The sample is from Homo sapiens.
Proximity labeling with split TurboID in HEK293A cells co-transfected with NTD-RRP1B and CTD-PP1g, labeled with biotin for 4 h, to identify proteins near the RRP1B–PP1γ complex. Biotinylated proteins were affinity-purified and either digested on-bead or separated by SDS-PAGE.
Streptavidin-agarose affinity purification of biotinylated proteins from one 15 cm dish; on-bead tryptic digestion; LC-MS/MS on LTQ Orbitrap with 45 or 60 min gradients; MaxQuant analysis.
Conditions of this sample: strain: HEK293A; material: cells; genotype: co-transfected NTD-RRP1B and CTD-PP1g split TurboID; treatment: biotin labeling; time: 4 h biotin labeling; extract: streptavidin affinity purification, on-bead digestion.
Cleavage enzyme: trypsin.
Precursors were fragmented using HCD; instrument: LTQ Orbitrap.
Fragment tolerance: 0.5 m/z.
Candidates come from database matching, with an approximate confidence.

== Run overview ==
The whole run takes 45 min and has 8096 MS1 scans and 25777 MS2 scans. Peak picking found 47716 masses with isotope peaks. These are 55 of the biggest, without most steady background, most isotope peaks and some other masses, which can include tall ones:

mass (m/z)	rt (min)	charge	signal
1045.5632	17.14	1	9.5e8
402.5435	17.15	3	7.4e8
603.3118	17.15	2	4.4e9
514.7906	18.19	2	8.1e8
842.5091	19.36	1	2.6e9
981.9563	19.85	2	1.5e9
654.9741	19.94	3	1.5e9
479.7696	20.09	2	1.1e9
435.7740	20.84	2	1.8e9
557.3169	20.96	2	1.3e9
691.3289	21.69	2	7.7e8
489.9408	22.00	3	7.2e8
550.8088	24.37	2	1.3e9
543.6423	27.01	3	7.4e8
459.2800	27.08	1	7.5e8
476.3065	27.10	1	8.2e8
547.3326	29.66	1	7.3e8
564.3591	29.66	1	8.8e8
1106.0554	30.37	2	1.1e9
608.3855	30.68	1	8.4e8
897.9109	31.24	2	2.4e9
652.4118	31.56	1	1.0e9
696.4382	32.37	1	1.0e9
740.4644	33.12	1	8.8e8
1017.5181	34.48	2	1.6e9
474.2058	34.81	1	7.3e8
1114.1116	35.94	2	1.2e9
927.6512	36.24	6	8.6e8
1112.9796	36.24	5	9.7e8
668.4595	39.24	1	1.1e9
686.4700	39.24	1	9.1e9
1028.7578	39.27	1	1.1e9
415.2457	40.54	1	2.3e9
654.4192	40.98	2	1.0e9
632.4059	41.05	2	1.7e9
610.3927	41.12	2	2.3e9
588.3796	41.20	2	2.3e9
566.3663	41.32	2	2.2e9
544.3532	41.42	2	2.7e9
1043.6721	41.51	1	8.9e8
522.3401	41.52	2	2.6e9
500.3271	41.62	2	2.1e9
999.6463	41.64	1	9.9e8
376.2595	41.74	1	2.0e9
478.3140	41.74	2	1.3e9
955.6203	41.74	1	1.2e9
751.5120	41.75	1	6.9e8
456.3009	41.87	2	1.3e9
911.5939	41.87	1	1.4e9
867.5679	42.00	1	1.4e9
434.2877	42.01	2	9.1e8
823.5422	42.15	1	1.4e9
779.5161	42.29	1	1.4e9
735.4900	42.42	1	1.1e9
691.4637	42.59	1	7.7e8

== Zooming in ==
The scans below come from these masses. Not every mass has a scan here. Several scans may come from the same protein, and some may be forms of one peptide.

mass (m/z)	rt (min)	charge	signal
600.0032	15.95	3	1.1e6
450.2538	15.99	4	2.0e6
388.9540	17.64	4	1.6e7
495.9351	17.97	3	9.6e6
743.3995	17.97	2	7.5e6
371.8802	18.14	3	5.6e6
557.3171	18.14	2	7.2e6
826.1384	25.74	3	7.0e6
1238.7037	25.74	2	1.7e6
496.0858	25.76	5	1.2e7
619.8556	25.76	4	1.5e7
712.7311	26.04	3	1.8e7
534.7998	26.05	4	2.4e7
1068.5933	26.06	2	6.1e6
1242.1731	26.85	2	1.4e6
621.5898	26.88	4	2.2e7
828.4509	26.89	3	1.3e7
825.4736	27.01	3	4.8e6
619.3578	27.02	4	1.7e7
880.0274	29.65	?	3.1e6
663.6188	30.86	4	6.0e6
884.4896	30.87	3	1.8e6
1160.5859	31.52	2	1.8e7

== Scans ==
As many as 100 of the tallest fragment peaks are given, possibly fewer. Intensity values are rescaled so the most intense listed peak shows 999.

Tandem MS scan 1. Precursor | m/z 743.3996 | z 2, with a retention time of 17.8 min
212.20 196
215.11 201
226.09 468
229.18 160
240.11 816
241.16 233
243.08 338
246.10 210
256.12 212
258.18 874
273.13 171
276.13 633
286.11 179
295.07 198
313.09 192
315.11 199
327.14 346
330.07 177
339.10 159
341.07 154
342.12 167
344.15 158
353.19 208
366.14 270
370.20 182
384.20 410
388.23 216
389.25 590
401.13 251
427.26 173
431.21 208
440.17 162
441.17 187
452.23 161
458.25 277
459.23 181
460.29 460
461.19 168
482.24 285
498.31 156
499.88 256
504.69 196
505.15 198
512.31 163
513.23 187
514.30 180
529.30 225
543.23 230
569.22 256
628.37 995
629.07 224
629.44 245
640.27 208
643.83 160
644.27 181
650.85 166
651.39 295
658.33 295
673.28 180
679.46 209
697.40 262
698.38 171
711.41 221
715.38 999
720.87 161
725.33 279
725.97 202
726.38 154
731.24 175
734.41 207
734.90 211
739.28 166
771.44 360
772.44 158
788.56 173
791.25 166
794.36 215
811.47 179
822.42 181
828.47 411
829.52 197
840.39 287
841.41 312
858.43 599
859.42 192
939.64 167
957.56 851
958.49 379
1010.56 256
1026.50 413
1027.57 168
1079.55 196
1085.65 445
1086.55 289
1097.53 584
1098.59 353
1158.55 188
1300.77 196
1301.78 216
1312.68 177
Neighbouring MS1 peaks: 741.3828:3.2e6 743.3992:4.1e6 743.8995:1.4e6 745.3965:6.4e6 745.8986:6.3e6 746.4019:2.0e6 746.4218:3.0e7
Fragment annotation: y2 = 276.13; y3 = 389.25; y4 = 460.29; y6 = 628.37; y7 = 715.38; y8 = 828.47; y9 = 957.56; y10 = 1085.65; y13 = 1300.77; y13(2+) = 650.85; b3 = 243.08; b4 = 330.07; b5 = 401.13; b6 = 529.30; b7 = 658.33; b8 = 771.44; b9 = 858.43; b11 = 1026.50; b12 = 1097.53; y2-18 = 258.18; y7-18 = 697.40; y8-17 = 811.47; b3-17 = 226.09; b4-17 = 313.09; b5-17 = 384.20; b6-17 = 512.31; b7-18 = 640.27; b9-18 = 840.39; b9-17 = 841.41; b12-18 = 1079.55; a3 = 215.11; precursor-18(2+) = 734.41; y4 M+1 = 461.19; b8 M+1 = 772.44; y8 M+1 = 829.52; b9 M+1 = 859.42; y9 M+1 = 958.49; b11 M+1 = 1027.57; y10 M+1 = 1086.55; b12 M+1 = 1098.59
Putative peptide: GQGSAKELSPAALEK, 0.99
Protein: Surfeit locus protein 6 (SURF6, O75683)

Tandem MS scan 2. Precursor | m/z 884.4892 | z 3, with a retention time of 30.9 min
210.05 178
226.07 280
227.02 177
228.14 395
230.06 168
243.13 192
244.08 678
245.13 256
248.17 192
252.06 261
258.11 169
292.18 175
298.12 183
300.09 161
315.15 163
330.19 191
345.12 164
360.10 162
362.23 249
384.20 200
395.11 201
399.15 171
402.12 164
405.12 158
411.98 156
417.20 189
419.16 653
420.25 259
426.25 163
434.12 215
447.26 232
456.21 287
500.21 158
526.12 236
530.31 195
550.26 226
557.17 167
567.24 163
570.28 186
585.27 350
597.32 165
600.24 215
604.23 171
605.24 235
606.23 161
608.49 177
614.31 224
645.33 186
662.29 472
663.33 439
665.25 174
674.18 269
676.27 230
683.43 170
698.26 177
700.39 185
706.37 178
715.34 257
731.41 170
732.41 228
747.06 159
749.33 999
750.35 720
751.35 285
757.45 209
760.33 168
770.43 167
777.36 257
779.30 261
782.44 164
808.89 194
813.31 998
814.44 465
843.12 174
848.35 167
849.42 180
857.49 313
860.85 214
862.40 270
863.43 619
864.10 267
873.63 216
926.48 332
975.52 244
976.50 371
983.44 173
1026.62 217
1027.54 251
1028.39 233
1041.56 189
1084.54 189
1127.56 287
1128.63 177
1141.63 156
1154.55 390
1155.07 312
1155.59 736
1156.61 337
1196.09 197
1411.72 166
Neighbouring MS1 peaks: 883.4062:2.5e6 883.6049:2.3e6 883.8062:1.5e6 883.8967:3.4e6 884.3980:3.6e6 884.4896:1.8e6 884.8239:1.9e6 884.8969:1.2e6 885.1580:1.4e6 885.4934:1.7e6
Fragment annotation: y2 = 244.08; y6 = 683.43; y13(2+) = 749.33; y16(2+) = 863.43; b2 = 243.13; b3 = 399.15; b4 = 456.21; b5 = 585.27; b6 = 698.26; b8 = 926.48; b9 = 1027.54; b10 = 1084.54; b11 = 1155.59; b13 = 1411.72; b13(2+) = 706.37; b19(2+) = 1041.56; b21(2+) = 1155.07; b5-18 = 567.24; b7 or y15(2+) = 813.31; a11 or y21(2+) = 1127.56; b11 M+1 = 1156.61
Putative peptide: (ac)-AERGELDLTGAKQNTGVWLVKVPK, 0.99
Protein: General transcription factor IIF subunit 2 (GTF2F2, P13984)

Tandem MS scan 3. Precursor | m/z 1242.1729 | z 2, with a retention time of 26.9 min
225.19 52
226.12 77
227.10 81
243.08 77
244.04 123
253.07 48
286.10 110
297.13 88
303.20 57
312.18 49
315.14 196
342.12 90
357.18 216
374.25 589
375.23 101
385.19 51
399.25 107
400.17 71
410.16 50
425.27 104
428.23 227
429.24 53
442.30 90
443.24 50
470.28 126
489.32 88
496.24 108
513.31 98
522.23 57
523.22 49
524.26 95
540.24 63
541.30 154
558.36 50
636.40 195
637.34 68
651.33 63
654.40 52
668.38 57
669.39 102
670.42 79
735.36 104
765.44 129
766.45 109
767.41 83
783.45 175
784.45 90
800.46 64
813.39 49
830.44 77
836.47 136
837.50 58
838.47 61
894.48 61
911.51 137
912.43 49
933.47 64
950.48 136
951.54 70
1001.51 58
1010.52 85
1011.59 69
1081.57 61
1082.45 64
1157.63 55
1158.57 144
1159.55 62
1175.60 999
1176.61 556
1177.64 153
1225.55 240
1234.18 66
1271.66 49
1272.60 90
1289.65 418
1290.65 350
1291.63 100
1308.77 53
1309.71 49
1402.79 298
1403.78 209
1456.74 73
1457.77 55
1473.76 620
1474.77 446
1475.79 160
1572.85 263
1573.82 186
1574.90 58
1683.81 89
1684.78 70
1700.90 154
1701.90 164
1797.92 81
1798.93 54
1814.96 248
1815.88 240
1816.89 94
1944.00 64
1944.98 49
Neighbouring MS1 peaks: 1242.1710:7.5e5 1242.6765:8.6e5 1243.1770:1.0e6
Fragment annotation: y2 = 303.20; y3 = 374.25; y4 = 489.32; y5 = 636.40; y6 = 735.36; y7 = 836.47; y8 = 950.48; y10 = 1175.60; y11 = 1289.65; y12 = 1402.79; y13 = 1473.76; y14 = 1572.85; y15 = 1700.90; y16 = 1814.96; b2 = 227.10; b4 = 399.25; b5 = 470.28; b6 = 541.30; b7 = 669.39; b8 = 783.45; b9 = 911.51; b10 = 1010.52; b11 = 1081.57; b13 = 1308.77; y2-17 = 286.10; y3-17 = 357.18; y8-17 = 933.47; y10-18 = 1157.63; y10-17 = 1158.57; y11-18 = 1271.66; y11-17 = 1272.60; y13-17 = 1456.74; y15-17 = 1683.81; y16-17 = 1797.92; b6-17 = 524.26; b7-18 = 651.33; b8-18 = 765.44; b9-17 = 894.48; a5 = 442.30; a6 = 513.31; y3 M+1 = 375.23; y5 M+1 = 637.34; b8 M+1 = 784.45; y7 M+1 = 837.50; b9 M+1 = 912.43; y8 M+1 = 951.54; b10 M+1 = 1011.59; y10-17 M+1 = 1159.55; y10 M+1 = 1176.61; y11 M+1 = 1290.65; b13 M+1 = 1309.71; y12 M+1 = 1403.78; y13-17 M+1 = 1457.77; y13 M+1 = 1474.77; y14 M+1 = 1573.82; y15-17 M+1 = 1684.78; y15 M+1 = 1701.90; y16-17 M+1 = 1798.93; y16 M+1 = 1815.88
Putative peptide: LIGDAAKNQVALNPQNTVFDAKR, 0.99
Protein: Heat shock 70 kDa protein 1A (HSPA1A, P0DMV8)

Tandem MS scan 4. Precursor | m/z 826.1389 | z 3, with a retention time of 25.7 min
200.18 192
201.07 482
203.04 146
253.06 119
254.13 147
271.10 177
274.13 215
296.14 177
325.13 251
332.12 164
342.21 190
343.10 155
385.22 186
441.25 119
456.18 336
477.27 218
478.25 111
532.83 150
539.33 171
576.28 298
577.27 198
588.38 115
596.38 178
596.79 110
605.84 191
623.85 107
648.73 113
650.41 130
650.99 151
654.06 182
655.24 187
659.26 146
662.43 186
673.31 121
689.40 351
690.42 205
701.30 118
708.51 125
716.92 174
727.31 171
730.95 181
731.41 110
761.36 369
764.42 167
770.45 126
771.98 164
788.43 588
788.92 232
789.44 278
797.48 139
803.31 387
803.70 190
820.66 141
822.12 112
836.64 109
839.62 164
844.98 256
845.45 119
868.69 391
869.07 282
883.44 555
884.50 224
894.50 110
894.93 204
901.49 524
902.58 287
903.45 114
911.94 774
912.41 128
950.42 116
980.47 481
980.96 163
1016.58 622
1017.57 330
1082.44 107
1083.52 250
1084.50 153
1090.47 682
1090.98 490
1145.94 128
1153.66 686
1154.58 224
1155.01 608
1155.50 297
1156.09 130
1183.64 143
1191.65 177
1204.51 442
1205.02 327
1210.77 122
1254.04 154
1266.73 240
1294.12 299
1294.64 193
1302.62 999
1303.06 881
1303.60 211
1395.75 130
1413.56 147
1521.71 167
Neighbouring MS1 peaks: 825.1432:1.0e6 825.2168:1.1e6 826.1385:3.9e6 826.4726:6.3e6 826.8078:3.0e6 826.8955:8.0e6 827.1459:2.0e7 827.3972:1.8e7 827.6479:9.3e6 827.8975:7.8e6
Fragment annotation: y5 = 477.27; y6 = 576.28; y7 = 689.40; y8 = 788.43; y9 = 901.49; y10 = 1016.58; y11 = 1153.66; y12 = 1266.73; y15(2+) = 797.48; y17(2+) = 911.94; b4 = 456.18; b8 = 883.44; b11 = 1210.77; b11(2+) = 605.84; b12(2+) = 662.43; b13(2+) = 730.95; b15(2+) = 844.98; b16(2+) = 894.93; y8-18 = 770.45; y11(3+) or b7(2+) = 385.22; b11-18(2+) or b16(3+) = 596.79; y7 M+1 = 690.42; y9 M+1 = 902.58; y10 M+1 = 1017.57; y11 M+1 = 1154.58
Putative peptide: ALRDAKLDKAQIHDLVLVGGSTR, 0.99
Protein: Heat shock 70 kDa protein 1A (HSPA1A, P0DMV8)

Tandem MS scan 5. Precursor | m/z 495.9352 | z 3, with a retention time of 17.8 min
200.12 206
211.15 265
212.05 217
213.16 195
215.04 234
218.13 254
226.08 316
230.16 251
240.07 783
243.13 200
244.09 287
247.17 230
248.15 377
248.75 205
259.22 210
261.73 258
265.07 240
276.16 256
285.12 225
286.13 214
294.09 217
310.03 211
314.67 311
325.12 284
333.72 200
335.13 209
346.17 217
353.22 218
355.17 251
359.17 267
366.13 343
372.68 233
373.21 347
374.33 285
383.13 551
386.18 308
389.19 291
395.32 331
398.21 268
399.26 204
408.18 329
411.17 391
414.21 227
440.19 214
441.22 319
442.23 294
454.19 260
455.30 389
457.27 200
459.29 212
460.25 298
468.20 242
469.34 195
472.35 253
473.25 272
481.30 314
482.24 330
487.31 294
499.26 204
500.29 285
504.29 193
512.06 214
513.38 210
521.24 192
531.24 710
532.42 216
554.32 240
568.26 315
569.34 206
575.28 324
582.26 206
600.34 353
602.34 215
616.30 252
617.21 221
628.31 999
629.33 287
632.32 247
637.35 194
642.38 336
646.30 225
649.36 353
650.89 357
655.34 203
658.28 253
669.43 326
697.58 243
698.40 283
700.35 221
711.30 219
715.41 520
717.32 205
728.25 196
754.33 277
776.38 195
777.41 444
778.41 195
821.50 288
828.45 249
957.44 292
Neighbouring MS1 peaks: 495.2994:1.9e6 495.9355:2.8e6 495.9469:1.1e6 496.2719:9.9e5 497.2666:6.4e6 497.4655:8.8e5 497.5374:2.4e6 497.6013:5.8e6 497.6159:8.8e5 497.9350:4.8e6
The same neutral mass as scan 1, in a different charge state and at about the same time. Shared peaks include that scan's y2, y3, y4, y6, y7, y8, y9 and y13(2+).
Fragment annotation: y2 = 276.16; y3 = 389.19; y4 = 460.25; y5 = 531.24; y6 = 628.31; y7 = 715.41; y8 = 828.45; y9 = 957.44; y13(2+) = 650.89; b3 = 243.13; b7 = 658.28; b8(2+) = 386.18; a3 = 215.04; y5 M+1 = 532.42; y6 M+1 = 629.33
Putative peptide: GQGSAKELSPAALEK, 0.99
Protein: Surfeit locus protein 6 (SURF6, O75683)

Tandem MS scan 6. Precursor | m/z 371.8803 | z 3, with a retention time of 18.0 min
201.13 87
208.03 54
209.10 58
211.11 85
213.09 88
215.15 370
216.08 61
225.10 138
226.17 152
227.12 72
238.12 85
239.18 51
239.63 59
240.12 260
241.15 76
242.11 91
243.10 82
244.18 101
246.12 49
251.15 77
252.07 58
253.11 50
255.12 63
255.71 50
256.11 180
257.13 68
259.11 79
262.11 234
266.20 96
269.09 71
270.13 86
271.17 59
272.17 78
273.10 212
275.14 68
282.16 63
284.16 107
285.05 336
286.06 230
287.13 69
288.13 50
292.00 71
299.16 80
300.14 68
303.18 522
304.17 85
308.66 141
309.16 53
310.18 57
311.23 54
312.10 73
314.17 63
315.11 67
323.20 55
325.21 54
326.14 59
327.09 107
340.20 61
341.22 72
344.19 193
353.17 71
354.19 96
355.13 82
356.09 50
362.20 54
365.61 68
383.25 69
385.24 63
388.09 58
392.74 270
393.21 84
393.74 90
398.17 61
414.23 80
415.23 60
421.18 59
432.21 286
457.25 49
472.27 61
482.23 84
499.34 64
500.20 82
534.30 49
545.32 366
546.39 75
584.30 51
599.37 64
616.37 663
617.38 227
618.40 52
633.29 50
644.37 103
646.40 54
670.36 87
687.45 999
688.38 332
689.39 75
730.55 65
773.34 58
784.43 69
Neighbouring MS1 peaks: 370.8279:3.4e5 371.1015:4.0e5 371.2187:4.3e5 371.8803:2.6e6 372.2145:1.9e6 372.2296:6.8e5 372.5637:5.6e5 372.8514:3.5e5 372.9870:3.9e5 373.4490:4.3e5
Fragment annotation: y2 = 303.18; y3 = 432.21; y4 = 545.32; y5 = 616.37; y5(2+) = 308.66; y6 = 687.45; y6(2+) = 344.19; y7 = 784.43; y7(2+) = 392.74; b6(2+) = 285.05; y3-18 = 414.23; y6-17 = 670.36; b2-18 = 225.10; a2 = 215.15; y4 M+1 = 546.39; y5 M+1 = 617.38; y6 M+1 = 688.38
Putative peptide: ELSPAALEKR, 0.99
Protein: Surfeit locus protein 6 (SURF6, O75683)

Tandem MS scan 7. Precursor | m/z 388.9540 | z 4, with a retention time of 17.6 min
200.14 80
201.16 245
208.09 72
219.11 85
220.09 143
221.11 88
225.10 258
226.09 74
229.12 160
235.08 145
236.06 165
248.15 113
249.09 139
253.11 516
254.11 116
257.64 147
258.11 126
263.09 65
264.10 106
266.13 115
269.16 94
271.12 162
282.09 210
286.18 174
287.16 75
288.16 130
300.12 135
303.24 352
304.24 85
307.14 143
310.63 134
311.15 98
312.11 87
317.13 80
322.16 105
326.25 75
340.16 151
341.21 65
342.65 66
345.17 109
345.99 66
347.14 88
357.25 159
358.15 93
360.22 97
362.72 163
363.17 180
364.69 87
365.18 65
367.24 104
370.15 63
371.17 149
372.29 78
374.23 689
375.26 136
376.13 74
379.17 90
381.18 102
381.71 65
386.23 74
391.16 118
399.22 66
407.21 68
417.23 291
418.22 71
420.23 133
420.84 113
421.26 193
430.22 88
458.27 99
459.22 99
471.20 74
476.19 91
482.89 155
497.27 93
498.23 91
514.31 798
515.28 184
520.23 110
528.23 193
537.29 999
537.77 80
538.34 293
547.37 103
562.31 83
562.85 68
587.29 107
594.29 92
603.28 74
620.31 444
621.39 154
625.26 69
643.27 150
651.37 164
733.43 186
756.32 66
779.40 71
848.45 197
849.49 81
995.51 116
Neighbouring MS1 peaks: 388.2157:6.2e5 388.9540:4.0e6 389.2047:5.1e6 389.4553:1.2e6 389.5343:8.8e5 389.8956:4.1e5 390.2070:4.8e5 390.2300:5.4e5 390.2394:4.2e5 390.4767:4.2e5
Fragment annotation: none made
Putative peptide: no reliable match

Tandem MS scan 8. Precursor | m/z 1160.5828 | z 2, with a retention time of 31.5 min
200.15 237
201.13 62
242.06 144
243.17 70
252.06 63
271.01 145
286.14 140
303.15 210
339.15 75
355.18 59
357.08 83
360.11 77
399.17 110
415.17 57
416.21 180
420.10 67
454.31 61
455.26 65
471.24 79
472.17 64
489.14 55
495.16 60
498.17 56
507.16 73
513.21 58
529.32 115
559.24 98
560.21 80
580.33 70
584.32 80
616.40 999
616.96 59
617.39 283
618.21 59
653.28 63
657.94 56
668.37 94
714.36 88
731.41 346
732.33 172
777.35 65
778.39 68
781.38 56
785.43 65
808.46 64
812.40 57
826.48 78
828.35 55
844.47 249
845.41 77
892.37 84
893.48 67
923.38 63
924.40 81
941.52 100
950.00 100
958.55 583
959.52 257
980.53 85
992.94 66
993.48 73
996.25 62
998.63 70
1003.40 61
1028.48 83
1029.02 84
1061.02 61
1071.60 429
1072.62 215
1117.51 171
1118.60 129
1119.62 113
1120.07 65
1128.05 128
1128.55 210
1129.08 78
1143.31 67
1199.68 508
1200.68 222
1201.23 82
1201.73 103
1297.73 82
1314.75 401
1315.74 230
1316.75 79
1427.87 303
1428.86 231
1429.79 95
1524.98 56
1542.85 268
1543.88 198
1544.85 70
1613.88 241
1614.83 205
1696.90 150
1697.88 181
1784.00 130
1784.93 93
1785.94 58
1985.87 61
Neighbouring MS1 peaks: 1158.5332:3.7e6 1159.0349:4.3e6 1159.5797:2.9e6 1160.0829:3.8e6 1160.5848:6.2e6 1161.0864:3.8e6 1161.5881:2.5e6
Fragment annotation: none made
Putative peptide: unassigned

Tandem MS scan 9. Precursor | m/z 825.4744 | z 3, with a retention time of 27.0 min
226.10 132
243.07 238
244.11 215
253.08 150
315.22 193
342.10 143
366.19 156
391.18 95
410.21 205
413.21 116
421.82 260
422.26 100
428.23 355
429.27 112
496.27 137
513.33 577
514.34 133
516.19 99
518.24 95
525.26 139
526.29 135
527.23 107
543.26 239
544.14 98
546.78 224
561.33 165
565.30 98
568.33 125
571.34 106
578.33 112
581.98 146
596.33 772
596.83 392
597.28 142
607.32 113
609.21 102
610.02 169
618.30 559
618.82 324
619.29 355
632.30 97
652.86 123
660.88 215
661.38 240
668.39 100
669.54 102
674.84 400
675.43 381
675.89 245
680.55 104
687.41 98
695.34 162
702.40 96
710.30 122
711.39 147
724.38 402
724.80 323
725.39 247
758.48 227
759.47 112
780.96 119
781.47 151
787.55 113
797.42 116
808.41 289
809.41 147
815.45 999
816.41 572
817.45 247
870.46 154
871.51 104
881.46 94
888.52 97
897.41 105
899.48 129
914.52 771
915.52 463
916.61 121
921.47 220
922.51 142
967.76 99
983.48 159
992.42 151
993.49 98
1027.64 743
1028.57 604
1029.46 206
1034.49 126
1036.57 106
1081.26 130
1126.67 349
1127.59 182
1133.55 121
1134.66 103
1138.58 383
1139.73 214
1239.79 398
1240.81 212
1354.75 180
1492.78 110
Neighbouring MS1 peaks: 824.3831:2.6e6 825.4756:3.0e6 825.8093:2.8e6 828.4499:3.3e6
Fragment annotation: y2 = 244.11; y4 = 513.33; y7 = 758.48; y8 = 815.45; y9 = 914.52; y10 = 1027.64; y11 = 1126.67; y12 = 1239.79; y13 = 1354.75; b3 = 315.22; b4 = 428.23; b5 = 543.26; b8 = 870.46; b9 = 983.48; b11(2+) = 618.30; b12(2+) = 674.84; b13(2+) = 724.80; b14(2+) = 780.96; y2-18 = 226.10; y4-17 = 496.27; y8-18 = 797.42; b4-18 = 410.21; b5-18 = 525.26; b4 M+1 = 429.27; y4 M+1 = 514.34; b5 M+1 = 544.14; y7 M+1 = 759.47; y8 M+1 = 816.41; b8 M+1 = 871.51; y9 M+1 = 915.52; y10 M+1 = 1028.57; y11 M+1 = 1127.59; y12 M+1 = 1240.81
Putative peptide: DAKLDKAQIHDLVLVGGSTRIPK, 0.99
Protein: Heat shock 70 kDa protein 1A (HSPA1A, P0DMV8)

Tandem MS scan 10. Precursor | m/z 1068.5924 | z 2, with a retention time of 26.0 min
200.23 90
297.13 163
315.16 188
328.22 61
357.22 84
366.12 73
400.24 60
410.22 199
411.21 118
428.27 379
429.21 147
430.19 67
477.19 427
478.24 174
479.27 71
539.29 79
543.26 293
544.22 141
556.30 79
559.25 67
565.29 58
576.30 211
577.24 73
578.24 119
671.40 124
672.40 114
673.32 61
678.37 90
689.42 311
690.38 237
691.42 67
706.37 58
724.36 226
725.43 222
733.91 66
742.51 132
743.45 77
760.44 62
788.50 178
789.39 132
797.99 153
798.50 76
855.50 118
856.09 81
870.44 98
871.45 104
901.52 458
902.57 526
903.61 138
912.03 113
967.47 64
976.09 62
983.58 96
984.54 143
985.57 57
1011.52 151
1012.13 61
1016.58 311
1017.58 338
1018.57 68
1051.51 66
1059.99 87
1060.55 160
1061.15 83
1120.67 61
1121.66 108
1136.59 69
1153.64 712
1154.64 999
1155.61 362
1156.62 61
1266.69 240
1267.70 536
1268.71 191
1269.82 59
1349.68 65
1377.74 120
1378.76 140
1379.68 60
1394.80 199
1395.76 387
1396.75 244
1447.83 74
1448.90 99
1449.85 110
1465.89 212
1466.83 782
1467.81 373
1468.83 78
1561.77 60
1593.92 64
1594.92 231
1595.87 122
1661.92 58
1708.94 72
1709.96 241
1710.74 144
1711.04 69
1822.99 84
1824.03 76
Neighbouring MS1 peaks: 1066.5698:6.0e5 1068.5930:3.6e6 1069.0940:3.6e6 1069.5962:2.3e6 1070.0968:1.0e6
Relative to scan 9, this peptide measures about 338.23 Da lighter. The peaks in common include that scan's b3, b4, b5, b8 and b9. Shifted by that mass: that scan's y8 to 477.19 (y5 here), y9 to 576.30 (y6 here), y10 to 689.42 (y7 here), y11 to 788.50 (y8 here), y12 to 901.52 (y9 here).
Fragment annotation: y5 = 477.19; y6 = 576.30; y7 = 689.42; y8 = 788.50; y9 = 901.52; y10 = 1016.58; y11 = 1153.64; y12 = 1266.69; y13 = 1394.80; y14 = 1465.89; y15 = 1593.92; y16 = 1708.94; b3 = 315.16; b4 = 428.27; b5 = 543.26; b6 = 671.40; b7 = 742.51; b8 = 870.44; b9 = 983.58; b10 = 1120.67; y6-17 = 559.25; y11-17 = 1136.59; y13-17 = 1377.74; y17-18(2+) = 902.57; b3-18 = 297.13; b4-18 = 410.22; b7-18 = 724.36; a4 = 400.24; precursor-17(2+) = 1060.55; b4 M+1 = 429.21; y5 M+1 = 478.24; b5 M+1 = 544.22; y6 M+1 = 577.24; b7 M+1 = 743.45
Putative peptide: DAKLDKAQIHDLVLVGGSTR, 0.99
Protein: Heat shock 70 kDa protein 1A (HSPA1A, P0DMV8)

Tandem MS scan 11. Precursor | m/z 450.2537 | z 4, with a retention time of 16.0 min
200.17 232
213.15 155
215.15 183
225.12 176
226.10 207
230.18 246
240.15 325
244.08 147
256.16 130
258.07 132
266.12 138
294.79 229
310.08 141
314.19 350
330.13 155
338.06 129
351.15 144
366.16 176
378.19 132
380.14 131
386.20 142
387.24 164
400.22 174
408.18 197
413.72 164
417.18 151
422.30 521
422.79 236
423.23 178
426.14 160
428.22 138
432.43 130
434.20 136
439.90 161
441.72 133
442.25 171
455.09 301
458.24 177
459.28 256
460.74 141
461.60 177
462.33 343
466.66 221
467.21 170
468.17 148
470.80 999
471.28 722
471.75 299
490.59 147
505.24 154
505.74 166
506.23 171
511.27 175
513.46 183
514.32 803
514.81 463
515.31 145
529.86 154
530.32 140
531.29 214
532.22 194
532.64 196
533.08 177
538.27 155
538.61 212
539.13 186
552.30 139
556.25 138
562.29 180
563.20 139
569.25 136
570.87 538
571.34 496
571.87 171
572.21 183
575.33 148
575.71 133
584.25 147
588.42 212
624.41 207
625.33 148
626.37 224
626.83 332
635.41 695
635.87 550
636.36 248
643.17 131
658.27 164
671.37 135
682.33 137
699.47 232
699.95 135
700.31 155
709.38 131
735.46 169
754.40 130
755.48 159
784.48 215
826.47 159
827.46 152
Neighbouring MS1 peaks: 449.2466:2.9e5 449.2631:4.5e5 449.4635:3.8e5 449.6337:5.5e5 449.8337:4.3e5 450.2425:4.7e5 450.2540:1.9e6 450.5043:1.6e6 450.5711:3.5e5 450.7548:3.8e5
Against scan 1, this peptide measures about 312.20 Da heavier. Shared peaks include that scan's b4 and b7. Moved by the same mass: scan 1's y2 to 588.42 (y4 here).
Fragment annotation: y3 = 459.28; y4 = 588.42; y7(2+) = 422.30; y8(2+) = 470.80; y10(2+) = 570.87; y11(2+) = 635.41; y12(2+) = 699.47; b4 = 330.13; b7 = 658.27; a3 = 215.15; y8(3+) or y2-17 = 314.19
Putative peptide: GQGSAKELSPAALEKRR, 0.99
Protein: Surfeit locus protein 6 (SURF6, O75683)

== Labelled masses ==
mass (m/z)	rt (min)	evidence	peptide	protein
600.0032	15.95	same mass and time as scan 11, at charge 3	GQGSAKELSPAALEKRR	SURF6
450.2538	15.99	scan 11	GQGSAKELSPAALEKRR	SURF6
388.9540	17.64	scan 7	no label	-
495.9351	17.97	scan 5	GQGSAKELSPAALEK	SURF6
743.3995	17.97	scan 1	GQGSAKELSPAALEK	SURF6
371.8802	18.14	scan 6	ELSPAALEKR	SURF6
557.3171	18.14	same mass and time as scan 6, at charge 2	ELSPAALEKR	SURF6
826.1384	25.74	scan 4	ALRDAKLDKAQIHDLVLVGGSTR	HSPA1A
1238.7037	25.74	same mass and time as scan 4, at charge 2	ALRDAKLDKAQIHDLVLVGGSTR	HSPA1A
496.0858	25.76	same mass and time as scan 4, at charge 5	ALRDAKLDKAQIHDLVLVGGSTR	HSPA1A
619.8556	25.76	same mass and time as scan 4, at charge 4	ALRDAKLDKAQIHDLVLVGGSTR	HSPA1A
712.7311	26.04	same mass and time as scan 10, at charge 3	DAKLDKAQIHDLVLVGGSTR	HSPA1A
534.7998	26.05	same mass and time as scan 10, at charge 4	DAKLDKAQIHDLVLVGGSTR	HSPA1A
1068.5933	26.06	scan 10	DAKLDKAQIHDLVLVGGSTR	HSPA1A
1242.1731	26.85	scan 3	LIGDAAKNQVALNPQNTVFDAKR	HSPA1A
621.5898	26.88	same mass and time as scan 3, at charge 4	LIGDAAKNQVALNPQNTVFDAKR	HSPA1A
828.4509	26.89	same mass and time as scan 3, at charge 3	LIGDAAKNQVALNPQNTVFDAKR	HSPA1A
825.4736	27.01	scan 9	DAKLDKAQIHDLVLVGGSTRIPK	HSPA1A
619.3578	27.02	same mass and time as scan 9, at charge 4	DAKLDKAQIHDLVLVGGSTRIPK	HSPA1A
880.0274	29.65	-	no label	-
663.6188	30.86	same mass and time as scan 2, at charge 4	(ac)-AERGELDLTGAKQNTGVWLVKVPK	GTF2F2
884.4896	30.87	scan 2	(ac)-AERGELDLTGAKQNTGVWLVKVPK	GTF2F2
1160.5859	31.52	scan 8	no label	-

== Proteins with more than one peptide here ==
- Scans 1, 5, 6 and 11: 3 peptides of Surfeit locus protein 6 (SURF6, O75683). These scans cover residues 130-146 of its 361 residues.
- Scans 3, 4, 9 and 10: 4 peptides of Heat shock 70 kDa protein 1A (HSPA1A, P0DMV8). These scans cover residues 50-72 and 320-345 of its 641 residues.